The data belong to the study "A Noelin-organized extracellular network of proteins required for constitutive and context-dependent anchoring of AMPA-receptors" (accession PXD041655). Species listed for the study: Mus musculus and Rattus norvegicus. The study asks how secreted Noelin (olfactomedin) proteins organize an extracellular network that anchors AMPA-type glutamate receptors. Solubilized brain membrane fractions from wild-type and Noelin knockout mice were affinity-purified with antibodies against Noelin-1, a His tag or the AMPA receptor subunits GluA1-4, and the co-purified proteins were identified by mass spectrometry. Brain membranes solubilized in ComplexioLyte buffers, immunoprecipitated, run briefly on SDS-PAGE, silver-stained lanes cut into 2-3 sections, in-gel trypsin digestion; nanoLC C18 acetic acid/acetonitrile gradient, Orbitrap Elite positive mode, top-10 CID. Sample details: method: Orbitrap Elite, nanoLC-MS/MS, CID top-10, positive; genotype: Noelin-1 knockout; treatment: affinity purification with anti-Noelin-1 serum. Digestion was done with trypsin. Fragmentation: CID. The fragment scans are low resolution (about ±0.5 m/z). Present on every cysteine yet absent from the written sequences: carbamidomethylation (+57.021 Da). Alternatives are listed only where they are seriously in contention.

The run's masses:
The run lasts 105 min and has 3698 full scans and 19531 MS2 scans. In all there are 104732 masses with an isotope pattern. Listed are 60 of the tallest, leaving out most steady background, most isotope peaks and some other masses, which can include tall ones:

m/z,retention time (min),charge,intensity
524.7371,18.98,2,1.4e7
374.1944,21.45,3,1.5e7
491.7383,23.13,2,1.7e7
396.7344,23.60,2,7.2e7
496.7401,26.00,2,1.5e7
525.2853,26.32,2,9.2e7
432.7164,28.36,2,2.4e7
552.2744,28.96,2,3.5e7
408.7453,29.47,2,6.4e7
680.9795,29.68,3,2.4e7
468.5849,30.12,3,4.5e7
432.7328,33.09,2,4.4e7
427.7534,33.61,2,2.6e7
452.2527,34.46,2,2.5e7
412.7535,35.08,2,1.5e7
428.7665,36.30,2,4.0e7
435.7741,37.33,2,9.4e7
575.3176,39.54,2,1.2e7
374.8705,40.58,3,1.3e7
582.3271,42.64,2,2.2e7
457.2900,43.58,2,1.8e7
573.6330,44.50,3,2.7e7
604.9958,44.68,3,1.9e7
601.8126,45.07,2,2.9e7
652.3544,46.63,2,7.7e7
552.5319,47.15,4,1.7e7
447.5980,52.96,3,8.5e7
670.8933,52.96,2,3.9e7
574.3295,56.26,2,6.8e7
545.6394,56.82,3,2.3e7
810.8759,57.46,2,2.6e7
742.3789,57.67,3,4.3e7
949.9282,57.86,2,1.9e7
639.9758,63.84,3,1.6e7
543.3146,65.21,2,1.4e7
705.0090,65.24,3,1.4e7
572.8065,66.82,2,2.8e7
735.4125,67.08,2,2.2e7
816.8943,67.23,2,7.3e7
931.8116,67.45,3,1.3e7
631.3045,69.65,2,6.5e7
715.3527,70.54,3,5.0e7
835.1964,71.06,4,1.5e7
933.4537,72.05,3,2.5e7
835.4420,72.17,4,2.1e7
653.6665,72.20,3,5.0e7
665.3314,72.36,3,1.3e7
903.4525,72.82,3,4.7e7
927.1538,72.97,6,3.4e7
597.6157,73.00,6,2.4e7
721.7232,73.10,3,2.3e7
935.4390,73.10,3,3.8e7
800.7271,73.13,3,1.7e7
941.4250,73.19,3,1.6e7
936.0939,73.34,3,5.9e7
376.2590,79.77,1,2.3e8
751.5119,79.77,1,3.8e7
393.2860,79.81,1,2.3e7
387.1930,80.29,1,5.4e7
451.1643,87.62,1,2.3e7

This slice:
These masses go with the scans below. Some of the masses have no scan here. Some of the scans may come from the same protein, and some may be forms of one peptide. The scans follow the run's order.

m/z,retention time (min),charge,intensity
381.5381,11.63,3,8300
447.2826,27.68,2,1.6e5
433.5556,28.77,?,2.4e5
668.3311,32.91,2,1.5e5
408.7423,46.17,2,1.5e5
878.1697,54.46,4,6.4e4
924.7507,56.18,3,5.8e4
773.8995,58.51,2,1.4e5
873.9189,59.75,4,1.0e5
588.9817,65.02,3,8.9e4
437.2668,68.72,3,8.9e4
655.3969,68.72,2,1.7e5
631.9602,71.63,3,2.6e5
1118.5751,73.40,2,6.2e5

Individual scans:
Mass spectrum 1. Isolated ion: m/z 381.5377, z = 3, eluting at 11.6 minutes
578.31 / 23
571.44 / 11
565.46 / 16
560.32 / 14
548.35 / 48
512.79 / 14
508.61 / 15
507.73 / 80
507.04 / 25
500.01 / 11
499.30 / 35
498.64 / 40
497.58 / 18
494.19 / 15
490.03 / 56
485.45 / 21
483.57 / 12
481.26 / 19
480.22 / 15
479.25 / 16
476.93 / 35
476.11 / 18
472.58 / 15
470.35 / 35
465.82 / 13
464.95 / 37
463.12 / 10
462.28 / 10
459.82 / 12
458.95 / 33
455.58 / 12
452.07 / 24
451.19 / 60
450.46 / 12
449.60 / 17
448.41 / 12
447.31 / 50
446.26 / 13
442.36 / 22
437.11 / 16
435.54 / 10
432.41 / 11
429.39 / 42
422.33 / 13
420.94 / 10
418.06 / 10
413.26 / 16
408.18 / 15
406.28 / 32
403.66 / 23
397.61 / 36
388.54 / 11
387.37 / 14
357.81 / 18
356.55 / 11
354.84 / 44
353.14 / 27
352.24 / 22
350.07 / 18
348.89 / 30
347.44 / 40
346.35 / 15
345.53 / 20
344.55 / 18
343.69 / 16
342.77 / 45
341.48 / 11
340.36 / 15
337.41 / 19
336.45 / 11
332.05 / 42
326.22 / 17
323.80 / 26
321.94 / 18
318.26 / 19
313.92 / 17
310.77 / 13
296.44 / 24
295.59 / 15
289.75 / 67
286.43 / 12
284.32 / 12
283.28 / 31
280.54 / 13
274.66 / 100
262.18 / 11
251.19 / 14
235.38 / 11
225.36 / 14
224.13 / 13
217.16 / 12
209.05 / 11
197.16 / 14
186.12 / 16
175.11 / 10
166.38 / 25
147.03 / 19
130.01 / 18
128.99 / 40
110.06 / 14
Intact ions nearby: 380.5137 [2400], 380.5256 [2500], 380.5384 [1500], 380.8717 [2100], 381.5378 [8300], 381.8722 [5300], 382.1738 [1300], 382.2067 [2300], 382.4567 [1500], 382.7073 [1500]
Plausible peptides:
* KIHADMDGKK: very high
Source protein: PH and SEC7 domain-containing protein 3 (Psd3, Q2PFD7)
Labelled peaks:
y1 147.03
y3 332.05
y4 447.31
y5 578.31
y5++ 289.75
y6++ 347.44
y8++ 451.19
y9++ 507.73
b5++ 283.28
b6++ 348.89
b7++ 406.28
b9++ 498.64
immonium H 110.06
y4 isotope 448.41

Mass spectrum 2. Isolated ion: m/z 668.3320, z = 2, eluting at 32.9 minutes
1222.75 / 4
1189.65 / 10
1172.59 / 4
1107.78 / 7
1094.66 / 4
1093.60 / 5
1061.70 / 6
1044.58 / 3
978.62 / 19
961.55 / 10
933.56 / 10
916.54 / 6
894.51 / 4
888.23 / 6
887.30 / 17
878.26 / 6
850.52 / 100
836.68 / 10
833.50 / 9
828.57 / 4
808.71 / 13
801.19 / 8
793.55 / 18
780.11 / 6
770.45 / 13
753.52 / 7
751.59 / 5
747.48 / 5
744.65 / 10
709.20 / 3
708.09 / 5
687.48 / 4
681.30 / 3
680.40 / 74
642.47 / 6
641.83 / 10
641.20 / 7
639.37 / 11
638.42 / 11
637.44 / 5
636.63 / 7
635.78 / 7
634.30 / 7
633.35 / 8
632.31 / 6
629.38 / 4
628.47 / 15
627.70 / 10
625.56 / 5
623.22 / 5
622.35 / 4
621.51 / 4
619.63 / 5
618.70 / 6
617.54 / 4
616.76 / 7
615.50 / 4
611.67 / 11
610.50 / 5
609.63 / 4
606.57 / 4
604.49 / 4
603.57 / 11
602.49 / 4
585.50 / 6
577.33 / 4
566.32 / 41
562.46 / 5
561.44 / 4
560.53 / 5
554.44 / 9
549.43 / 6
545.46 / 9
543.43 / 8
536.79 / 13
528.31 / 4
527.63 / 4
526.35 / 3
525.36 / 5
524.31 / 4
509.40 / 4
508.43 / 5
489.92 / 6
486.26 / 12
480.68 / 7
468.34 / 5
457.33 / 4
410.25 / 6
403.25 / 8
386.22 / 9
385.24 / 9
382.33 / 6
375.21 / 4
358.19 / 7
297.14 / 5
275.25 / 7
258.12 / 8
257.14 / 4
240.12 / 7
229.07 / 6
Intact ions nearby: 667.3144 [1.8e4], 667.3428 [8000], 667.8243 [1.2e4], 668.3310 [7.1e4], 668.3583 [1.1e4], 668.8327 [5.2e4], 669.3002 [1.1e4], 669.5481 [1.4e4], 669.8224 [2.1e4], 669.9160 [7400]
Plausible peptides:
* LDEQGLNYQQK: very high
Source protein: Signal-induced proliferation-associated 1-like protein 1 (Sipa1l1, Q8C0T5)
Labelled peaks:
y2 275.25
y3 403.25
y4 566.32
y5 680.40
y6 793.55
y7 850.52
y8 978.62
y9++ 554.44
b3 358.19
b4 486.26
b5 543.43
b7 770.45
b8 933.56
b9 1061.70
b10 1189.65
y3-H2O 385.24
y3-NH3 386.22
y7-NH3 833.50
y8-NH3 961.55
y9-H2O++ 545.46
b4-H2O 468.34
b5-H2O 525.36
b6-H2O 638.42
b8-NH3 916.54
b9-NH3 1044.58
b10-NH3 1172.59
y5 isotope 681.30

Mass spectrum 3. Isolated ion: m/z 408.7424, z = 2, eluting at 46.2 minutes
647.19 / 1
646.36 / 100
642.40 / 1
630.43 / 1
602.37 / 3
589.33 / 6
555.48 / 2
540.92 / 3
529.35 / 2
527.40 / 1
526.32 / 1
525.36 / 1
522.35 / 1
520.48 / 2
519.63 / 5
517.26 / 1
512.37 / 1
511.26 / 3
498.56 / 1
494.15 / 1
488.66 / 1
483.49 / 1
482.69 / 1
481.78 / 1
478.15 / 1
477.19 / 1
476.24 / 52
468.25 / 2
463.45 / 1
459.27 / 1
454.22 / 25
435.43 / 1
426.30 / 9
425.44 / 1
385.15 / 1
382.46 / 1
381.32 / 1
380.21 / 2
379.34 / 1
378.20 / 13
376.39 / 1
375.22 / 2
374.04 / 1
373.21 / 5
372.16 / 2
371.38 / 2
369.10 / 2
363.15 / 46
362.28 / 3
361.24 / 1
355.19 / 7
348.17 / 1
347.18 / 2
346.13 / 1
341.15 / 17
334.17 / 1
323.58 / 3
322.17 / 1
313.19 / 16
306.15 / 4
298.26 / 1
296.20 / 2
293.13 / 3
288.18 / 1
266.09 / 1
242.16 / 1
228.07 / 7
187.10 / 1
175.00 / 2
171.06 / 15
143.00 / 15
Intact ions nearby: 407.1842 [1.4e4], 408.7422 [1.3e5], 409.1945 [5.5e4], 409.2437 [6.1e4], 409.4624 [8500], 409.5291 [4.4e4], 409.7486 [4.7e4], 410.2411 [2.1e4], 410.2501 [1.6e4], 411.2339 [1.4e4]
Plausible peptides:
* AVGLLGMR: very high
Source protein: IQ motif and SEC7 domain-containing protein 3 (Iqsec3, Q3TES0)
Labelled peaks:
y2 306.15
y3 363.15
y4 476.24
y5 589.33
y6 646.36
y6++ 323.58
y7++ 373.21
b2 171.06
b3 228.07
b4 341.15
b5 454.22
b6 511.26
a2 143.00
a4 313.19
a5 426.30
y4 isotope 477.19
b6 isotope 512.37
y6 isotope 647.19

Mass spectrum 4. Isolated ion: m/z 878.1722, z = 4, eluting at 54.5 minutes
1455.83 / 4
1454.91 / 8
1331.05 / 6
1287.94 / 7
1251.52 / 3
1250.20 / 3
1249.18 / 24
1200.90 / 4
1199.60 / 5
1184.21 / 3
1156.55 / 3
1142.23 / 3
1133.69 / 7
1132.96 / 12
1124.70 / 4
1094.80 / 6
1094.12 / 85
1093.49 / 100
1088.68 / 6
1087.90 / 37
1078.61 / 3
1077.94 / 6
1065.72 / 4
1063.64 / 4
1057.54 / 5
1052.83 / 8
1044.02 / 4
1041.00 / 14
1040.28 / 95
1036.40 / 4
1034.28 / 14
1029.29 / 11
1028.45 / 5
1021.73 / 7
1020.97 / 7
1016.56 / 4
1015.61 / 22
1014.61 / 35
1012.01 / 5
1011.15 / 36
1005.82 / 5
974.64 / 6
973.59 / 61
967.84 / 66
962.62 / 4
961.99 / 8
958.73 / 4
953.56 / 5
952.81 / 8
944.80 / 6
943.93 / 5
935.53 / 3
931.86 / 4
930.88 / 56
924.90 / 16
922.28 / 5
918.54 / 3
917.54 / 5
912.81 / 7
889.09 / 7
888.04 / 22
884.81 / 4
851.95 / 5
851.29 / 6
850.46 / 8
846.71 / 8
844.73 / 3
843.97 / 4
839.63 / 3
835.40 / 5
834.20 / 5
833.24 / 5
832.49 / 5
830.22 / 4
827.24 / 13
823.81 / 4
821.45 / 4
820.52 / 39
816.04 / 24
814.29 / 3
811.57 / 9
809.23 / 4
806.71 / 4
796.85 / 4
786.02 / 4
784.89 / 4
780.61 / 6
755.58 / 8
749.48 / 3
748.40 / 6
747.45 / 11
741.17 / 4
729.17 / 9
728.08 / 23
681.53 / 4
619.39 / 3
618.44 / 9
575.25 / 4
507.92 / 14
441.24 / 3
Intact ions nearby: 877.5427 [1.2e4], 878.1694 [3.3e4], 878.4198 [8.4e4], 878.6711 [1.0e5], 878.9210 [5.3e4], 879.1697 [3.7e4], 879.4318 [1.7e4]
Plausible peptides:
* TMCSLQESGAYQLHQALHPSAGQPGLETEAAAR: very high
Source protein: IQ motif and SEC7 domain-containing protein 3 (Iqsec3, Q3TES0)
Labelled peaks:
y6 618.44
y7 747.45
y9 917.54
y10 1014.61
y10++ 507.92
y12 1199.60
y15 1454.91
y15++ 728.08
y23+++ 816.04
y27+++ 930.88
y28+++ 973.59
y29+++ 1011.15
y30+++ 1040.28
y31+++ 1093.49
b7 850.46
y22-H2O++ or y22-NH3++ 1132.96
y6 isotope 619.39
y7 isotope 748.40
y9 isotope 918.54
y10 isotope 1015.61
y15 isotope 1455.83

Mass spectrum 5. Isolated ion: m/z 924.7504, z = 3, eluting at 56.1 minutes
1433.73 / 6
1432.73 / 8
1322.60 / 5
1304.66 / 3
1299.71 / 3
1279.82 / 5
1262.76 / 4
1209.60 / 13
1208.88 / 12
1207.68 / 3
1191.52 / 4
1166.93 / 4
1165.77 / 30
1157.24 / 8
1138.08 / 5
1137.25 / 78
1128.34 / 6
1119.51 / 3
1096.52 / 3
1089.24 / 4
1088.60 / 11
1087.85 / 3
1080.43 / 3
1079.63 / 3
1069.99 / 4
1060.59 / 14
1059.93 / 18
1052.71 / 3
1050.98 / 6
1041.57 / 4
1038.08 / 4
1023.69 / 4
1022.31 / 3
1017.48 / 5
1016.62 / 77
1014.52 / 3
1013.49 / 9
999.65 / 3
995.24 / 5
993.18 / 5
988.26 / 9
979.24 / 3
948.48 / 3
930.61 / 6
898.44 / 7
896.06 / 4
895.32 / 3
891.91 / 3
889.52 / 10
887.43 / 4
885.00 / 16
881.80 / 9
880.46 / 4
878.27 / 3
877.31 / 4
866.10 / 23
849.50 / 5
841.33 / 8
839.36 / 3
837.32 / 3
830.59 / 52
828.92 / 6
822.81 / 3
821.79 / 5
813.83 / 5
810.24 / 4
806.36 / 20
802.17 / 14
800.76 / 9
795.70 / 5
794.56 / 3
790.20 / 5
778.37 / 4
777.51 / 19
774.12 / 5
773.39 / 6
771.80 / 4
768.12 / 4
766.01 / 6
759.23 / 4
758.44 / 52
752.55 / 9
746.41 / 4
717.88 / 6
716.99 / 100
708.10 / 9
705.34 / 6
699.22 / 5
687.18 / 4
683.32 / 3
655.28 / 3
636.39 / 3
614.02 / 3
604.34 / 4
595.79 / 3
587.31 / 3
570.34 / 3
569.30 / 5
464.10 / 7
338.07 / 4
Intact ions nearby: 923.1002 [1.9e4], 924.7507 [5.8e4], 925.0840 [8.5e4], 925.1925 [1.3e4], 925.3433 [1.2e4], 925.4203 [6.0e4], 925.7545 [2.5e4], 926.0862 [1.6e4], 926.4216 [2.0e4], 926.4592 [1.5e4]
Plausible peptides:
* EPESGPGSGDEAGGLPQGHSGTLMMAFR: very high
Source protein: IQ motif and SEC7 domain-containing protein 3 (Iqsec3, Q3TES0)
Labelled peaks:
y5 655.28
y9 1013.49
y11 1207.68
y13 1432.73
y13++ 716.99
y14++ 773.39
y15++ 802.17
y16++ 830.59
y17++ 866.10
y18++ 930.61
y19++ 988.26
y20++ 1016.62
y22++ 1088.60
y23++ 1137.25
y23+++ 758.44
y24++ 1165.77
y24+++ 777.51
y25++ 1208.88
y25+++ 806.36
y27+++ 881.80
y23-H2O+++ 752.55
b10-H2O 895.32
y21++ or b23++ 1059.93
y9 isotope 1014.52
y13 isotope 1433.73

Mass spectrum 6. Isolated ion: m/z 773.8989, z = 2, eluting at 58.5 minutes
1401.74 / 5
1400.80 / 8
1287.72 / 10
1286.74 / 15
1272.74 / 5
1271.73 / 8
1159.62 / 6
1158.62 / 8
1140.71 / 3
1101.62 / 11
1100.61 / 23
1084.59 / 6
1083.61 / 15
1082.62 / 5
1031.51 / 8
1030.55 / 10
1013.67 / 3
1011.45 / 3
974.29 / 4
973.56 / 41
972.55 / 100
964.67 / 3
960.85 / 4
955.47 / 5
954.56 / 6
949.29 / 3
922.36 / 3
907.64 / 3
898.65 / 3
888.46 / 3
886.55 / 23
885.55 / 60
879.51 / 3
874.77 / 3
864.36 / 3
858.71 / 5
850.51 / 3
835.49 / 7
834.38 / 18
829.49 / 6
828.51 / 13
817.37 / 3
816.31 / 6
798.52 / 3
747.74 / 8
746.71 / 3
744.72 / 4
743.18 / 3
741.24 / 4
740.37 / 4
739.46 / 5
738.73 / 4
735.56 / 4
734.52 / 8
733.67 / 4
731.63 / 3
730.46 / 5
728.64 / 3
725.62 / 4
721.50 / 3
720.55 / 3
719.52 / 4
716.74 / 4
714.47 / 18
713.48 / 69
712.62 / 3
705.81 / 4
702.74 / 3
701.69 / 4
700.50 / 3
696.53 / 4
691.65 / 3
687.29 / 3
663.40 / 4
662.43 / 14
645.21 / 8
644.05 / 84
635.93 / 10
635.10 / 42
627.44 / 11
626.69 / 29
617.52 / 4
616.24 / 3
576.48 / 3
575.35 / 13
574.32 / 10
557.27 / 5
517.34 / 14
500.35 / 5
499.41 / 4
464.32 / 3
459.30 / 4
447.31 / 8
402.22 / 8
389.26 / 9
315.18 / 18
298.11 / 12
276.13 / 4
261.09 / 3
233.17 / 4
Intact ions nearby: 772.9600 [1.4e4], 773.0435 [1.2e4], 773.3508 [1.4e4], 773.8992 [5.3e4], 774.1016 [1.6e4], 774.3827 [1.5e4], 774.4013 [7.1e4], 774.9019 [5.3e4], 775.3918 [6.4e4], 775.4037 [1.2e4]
Plausible peptides:
* FIWQSGDPVQLEK: very high
Source protein: Glycine receptor subunit beta (Glrb, P48168)
Labelled peaks:
y2 276.13
y3 389.26
y4 517.34
y6 713.48
y7 828.51
y8 885.55
y9 972.55
y10 1100.61
y11 1286.74
y11++ 644.05
b3 447.31
b4 575.35
b5 662.43
b6 719.52
b7 834.38
b9 1030.55
b10 1158.62
b11 1271.73
b12 1400.80
y4-H2O 499.41
y4-NH3 500.35
y6-NH3 696.53
y9-H2O 954.56
y10-H2O 1082.62
y10-NH3 1083.61
y11-H2O++ 635.10
b4-H2O 557.27
a2 233.17
b4 isotope 576.48
b5 isotope 663.40
y6 isotope 714.47
y7 isotope 829.49
b7 isotope 835.49
y8 isotope 886.55
y9 isotope 973.56
b9 isotope 1031.51
y10-NH3 isotope 1084.59
y10 isotope 1101.62
b10 isotope 1159.62
b11 isotope 1272.74
y11 isotope 1287.72
b12 isotope 1401.74

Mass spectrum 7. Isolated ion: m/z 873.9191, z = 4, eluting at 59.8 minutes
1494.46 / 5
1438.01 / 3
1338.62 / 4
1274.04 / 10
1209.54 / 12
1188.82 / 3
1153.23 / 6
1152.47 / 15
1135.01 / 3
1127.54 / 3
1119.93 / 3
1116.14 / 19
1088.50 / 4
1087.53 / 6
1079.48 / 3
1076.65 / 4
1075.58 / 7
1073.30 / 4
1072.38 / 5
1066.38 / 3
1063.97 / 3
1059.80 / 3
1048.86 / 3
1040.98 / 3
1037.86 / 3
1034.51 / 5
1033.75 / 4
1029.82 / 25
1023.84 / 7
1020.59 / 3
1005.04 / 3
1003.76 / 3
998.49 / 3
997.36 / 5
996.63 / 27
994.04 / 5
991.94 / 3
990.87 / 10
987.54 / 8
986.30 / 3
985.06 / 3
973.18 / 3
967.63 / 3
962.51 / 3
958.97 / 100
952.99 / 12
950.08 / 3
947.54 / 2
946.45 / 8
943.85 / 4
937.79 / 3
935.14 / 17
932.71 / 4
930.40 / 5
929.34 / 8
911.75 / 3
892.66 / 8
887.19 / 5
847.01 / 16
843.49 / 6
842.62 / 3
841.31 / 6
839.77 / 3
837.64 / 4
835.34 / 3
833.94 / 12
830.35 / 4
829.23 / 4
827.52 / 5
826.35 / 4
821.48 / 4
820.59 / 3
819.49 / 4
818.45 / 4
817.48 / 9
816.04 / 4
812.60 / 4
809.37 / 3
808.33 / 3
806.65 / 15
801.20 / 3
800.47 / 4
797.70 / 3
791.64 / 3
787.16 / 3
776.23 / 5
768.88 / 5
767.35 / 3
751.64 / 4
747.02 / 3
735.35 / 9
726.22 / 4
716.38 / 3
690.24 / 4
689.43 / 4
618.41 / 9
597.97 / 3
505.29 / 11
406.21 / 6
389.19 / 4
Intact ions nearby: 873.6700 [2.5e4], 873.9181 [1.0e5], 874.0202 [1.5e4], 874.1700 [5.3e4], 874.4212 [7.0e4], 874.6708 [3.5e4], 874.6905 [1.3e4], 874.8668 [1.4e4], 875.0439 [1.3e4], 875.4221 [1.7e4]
Plausible peptides:
* ASFFAASDENHRPLSAASNSDQLEEQALVQMK at M+1: moderate
* ASFFAASDENHRPLSAASNSDQ(+0.98)LEEQALVQMK: very low
* ASFFAASDENHRPLSAASN(+0.98)SDQLEEQALVQMK: very low
Source protein: Signal-induced proliferation-associated 1-like protein 1 (Sipa1l1, Q8C0T5)
Labelled peaks, assuming the first:
y3 406.21
y4 505.29
y5 618.41
y6 689.43
y7 817.48
y8 946.45
y9 1075.58
b22++ 1152.47
b23++ 1209.54
b23+++ 806.65
b24++ 1274.04
b26+++ 935.14
b27+++ 958.97
b28+++ 996.63
b29+++ 1029.82
b31+++ 1116.14
y3-NH3 389.19
y7 isotope 818.45
y8 isotope 947.54
y9 isotope 1076.65

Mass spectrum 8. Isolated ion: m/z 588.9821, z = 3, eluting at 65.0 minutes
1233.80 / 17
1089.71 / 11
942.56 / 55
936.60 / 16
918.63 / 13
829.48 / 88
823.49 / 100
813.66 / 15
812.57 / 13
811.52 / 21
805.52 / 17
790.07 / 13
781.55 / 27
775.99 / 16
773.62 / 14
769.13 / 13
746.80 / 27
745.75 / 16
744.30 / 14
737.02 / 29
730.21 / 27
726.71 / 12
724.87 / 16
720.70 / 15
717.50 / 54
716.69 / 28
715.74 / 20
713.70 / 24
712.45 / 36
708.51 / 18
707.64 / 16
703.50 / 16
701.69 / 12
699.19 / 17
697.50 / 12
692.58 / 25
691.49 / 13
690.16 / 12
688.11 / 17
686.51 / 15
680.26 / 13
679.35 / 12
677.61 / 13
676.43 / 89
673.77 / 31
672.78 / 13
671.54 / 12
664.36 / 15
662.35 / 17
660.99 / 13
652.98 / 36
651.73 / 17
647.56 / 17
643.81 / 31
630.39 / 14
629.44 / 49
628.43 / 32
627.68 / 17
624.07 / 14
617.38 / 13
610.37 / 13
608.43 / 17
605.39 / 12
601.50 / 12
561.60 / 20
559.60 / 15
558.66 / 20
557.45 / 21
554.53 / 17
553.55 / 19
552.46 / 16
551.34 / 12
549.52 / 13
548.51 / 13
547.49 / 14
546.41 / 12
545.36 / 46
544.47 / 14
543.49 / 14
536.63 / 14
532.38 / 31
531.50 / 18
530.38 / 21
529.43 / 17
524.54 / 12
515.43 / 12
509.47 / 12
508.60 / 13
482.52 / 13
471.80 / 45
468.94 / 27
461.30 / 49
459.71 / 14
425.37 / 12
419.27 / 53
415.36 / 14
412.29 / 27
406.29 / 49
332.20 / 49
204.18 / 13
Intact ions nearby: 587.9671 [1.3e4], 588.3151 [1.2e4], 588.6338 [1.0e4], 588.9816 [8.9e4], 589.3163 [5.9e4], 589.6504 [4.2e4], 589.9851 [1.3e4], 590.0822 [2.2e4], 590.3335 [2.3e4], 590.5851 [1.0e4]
Plausible peptides:
* LYRVPSIISGM(+15.99)SSNPK: low
* LYRVPSIISGMSSNP(+15.99)K: very low
Positional isomers that this scan does not fully resolve.
Source protein: Cation channel sperm-associated targeting subunit tau (C2cd6, A0A5F8MPU3), if the peptide is right
Labelled peaks, assuming the first:
y6 679.35
y8 823.49
y8++ 412.29
y9 936.60
y9++ 468.94
b5 629.44
b7 829.48
b8 942.56
b8++ 471.80
b12++ 660.99
y6-NH3 662.35
b7-H2O 811.52
b7++ or b3-H2O 415.36
y5 or b4 532.38
y12++ or b11++ 617.38
b11 or y12 1233.80
b5 isotope 630.39
b7-H2O isotope 812.57

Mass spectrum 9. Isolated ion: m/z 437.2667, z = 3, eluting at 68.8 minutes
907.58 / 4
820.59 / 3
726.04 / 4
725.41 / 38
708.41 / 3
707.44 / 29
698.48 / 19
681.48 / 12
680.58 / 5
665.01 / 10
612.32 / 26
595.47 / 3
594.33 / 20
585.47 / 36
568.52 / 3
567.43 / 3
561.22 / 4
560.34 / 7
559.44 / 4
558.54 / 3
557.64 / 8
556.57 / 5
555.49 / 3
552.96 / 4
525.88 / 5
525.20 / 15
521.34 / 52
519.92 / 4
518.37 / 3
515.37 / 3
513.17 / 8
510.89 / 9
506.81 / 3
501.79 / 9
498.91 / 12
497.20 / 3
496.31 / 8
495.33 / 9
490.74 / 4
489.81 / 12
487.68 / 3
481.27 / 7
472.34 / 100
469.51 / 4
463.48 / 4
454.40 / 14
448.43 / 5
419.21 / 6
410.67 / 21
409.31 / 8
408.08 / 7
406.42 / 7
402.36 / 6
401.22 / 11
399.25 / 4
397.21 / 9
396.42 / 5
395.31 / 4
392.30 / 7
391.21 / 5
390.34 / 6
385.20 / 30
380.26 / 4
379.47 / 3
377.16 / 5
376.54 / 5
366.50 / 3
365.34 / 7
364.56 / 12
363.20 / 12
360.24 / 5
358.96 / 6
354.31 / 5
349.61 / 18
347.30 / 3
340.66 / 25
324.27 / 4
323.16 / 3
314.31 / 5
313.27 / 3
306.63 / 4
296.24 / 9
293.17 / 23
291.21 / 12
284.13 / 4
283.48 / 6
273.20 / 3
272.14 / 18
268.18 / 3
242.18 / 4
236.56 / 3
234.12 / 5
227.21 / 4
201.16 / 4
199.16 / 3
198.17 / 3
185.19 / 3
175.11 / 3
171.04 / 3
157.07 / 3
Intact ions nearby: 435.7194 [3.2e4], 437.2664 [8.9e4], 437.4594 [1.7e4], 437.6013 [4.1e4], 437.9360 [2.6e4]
Plausible peptides:
* EALQAVILSLPR: very high
Source protein: IQ motif and SEC7 domain-containing protein 3 (Iqsec3, Q3TES0)
Labelled peaks:
y1 175.11
y2 272.14
y3 385.20
y4 472.34
y5 585.47
y5++ 293.17
y6 698.48
y6++ 349.61
y7++ 399.25
y9++ 498.91
b2 201.16
b5 513.17
b6 612.32
b7 725.41
b7++ 363.20
y9-H2O++ 489.81
b3-H2O 296.24
b5-H2O 495.33
b6-H2O 594.33
b7-H2O 707.44
b10-H2O++ 510.89
b6-H2O isotope 595.47

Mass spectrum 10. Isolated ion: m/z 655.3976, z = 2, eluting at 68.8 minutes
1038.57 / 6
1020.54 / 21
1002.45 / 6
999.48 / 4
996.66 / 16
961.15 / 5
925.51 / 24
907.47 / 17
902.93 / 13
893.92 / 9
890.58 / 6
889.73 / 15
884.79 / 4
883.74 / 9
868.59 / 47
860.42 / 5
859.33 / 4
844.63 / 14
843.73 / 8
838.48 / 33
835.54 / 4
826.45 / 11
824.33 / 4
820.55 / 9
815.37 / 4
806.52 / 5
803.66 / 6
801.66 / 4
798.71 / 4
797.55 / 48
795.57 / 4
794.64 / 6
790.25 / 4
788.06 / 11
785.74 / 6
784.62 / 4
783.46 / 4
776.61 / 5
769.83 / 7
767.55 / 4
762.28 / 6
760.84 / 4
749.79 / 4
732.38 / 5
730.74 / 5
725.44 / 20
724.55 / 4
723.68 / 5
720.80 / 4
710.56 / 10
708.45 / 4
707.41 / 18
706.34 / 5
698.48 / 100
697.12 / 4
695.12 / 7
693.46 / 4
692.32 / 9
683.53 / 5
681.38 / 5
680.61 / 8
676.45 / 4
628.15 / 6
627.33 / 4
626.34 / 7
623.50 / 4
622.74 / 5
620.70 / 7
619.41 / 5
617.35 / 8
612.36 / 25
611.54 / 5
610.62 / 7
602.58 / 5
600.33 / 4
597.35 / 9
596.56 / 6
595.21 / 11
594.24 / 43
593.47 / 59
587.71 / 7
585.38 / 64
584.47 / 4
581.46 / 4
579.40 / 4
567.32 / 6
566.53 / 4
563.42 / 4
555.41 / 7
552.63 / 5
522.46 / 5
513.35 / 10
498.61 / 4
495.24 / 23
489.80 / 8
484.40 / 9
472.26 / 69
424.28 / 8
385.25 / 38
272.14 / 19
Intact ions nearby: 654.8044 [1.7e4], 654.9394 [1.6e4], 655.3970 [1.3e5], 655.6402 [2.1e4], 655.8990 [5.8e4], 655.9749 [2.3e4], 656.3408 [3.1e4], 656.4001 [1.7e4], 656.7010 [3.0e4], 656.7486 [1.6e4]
Same neutral mass as scan 9, in a different charge state and at about the same time. The peaks in common include that scan's b5, b6, b7, y2, y3, y4, y5 and y6.
Plausible peptides:
* EALQAVILSLPR: very high
Source protein: IQ motif and SEC7 domain-containing protein 3 (Iqsec3, Q3TES0)
Labelled peaks:
y2 272.14
y3 385.25
y4 472.26
y5 585.38
y6 698.48
y7 797.55
y8 868.59
y9 996.66
b5 513.35
b6 612.36
b7 725.44
b8 838.48
b9 925.51
b10 1038.57
y9-H2O++ 489.80
b4-H2O 424.28
b5-H2O 495.24
b7-H2O 707.41
b8-H2O 820.55
b9-H2O 907.47
b10-H2O 1020.54
y7 isotope 798.71

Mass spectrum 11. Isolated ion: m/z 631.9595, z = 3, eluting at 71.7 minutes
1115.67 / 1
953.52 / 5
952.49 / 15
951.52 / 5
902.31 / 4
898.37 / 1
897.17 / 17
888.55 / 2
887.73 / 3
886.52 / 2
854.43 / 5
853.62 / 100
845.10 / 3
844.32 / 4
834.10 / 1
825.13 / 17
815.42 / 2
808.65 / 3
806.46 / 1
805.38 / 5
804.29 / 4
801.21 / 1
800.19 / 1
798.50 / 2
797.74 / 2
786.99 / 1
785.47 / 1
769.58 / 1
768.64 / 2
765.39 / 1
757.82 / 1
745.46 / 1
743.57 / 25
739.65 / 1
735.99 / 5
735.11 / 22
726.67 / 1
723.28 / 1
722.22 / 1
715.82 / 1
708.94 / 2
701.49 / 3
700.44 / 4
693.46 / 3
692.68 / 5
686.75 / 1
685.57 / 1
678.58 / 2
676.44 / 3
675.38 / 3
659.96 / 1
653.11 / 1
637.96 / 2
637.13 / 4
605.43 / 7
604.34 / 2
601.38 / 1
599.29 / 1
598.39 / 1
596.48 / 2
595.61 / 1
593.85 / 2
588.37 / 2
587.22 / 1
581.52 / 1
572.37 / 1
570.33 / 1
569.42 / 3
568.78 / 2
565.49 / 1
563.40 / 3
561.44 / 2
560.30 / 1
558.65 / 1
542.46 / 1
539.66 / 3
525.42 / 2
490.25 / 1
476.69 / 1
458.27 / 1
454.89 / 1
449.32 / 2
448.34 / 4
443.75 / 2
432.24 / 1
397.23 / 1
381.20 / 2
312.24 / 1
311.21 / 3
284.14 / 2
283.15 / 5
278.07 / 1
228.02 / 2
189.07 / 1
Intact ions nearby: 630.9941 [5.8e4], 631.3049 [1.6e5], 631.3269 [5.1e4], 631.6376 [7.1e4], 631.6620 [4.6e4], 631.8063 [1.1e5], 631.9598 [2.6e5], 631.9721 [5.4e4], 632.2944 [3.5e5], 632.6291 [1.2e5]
Plausible peptides:
* TSGYTFTSYWMHWVK: very high
Source protein: Immunoglobulin heavy variable V1-5 (Ighv1-5, A0A0A6YWG2)
Labelled peaks:
y5 700.44
y11++ 743.57
y13++ 853.62
y14++ 897.17
y11-NH3++ 735.11
y12++ or b13++ 825.13
y5 isotope 701.49

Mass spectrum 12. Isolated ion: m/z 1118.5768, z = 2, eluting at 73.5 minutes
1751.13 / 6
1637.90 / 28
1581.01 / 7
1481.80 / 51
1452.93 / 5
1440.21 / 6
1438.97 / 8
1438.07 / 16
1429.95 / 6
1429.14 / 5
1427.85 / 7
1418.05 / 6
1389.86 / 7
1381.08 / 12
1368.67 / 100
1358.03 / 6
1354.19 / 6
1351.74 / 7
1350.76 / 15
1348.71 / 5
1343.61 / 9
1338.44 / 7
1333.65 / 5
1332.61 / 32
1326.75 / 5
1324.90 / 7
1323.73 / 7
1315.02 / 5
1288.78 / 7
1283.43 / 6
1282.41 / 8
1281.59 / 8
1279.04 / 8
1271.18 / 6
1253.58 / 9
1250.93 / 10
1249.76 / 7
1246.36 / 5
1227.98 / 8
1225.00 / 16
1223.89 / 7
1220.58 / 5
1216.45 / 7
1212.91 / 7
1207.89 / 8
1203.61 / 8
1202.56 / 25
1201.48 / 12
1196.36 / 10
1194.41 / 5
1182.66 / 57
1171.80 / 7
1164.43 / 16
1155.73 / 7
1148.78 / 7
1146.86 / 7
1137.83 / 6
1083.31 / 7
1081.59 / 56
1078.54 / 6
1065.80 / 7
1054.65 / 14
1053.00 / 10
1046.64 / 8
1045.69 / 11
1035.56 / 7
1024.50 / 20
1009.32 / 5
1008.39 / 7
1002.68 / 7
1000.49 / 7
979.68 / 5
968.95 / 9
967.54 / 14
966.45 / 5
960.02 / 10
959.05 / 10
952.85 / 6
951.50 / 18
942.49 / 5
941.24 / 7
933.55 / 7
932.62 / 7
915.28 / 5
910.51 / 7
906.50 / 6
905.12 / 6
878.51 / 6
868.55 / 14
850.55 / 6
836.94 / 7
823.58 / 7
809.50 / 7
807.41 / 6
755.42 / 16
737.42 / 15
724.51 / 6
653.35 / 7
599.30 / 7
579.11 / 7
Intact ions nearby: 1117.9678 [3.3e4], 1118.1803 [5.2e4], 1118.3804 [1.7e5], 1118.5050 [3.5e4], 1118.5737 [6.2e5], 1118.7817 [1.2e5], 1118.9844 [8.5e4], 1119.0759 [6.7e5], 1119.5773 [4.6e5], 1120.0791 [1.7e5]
Plausible peptides:
* GLEWLGVIWTGGGTNYNSALK: very high
Source protein: Immunoglobulin heavy variable 2-9-1 (Ighv2-9-1, A0A075B697)
Labelled peaks:
y7 809.50
y8 910.51
y9 967.54
y10 1024.50
y11 1081.59
y12 1182.66
y13 1368.67
y14 1481.80
y16 1637.90
y18++ 968.95
b5 599.30
b7 755.42
b8 868.55
b9 1054.65
b10 1155.73
b13 1326.75
b14 1427.85
y13-H2O 1350.76
y18-H2O++ 960.02
b7-H2O 737.42
b8-H2O 850.55

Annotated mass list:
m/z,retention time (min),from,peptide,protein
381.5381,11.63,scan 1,KIHADMDGKK,Psd3
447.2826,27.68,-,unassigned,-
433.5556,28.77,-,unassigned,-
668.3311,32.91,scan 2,LDEQGLNYQQK,Sipa1l1
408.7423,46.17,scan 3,AVGLLGMR,Iqsec3
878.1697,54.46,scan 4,TMCSLQESGAYQLHQALHPSAGQPGLETEAAAR,Iqsec3
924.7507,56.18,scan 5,EPESGPGSGDEAGGLPQGHSGTLMMAFR,Iqsec3
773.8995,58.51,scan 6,FIWQSGDPVQLEK,Glrb
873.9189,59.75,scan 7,ASFFAASDENHRPLSAASNSDQLEEQALVQMK at M+1 (modification uncertain),Sipa1l1
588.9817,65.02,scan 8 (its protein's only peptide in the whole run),LYRVPSIISGM(+15.99)SSNPK (only a guess),"C2cd6, if the peptide is right (rests on one peptide)"
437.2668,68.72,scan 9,EALQAVILSLPR,Iqsec3
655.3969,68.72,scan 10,EALQAVILSLPR,Iqsec3
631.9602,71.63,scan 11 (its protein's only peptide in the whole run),TSGYTFTSYWMHWVK,Ighv1-5 (rests on one peptide)
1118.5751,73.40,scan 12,GLEWLGVIWTGGGTNYNSALK,Ighv2-9-1

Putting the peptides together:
- Scans 2 and 7: 2 peptides of Signal-induced proliferation-associated 1-like protein 1 (Sipa1l1, Q8C0T5). These scans cover residues 602-612 and 1673-1704 of its 1782 residues.
- Scans 3, 4, 5, 9 and 10: 4 peptides of IQ motif and SEC7 domain-containing protein 3 (Iqsec3, Q3TES0). These scans cover residues 421-481, 624-635 and 926-933 of its 1195 residues.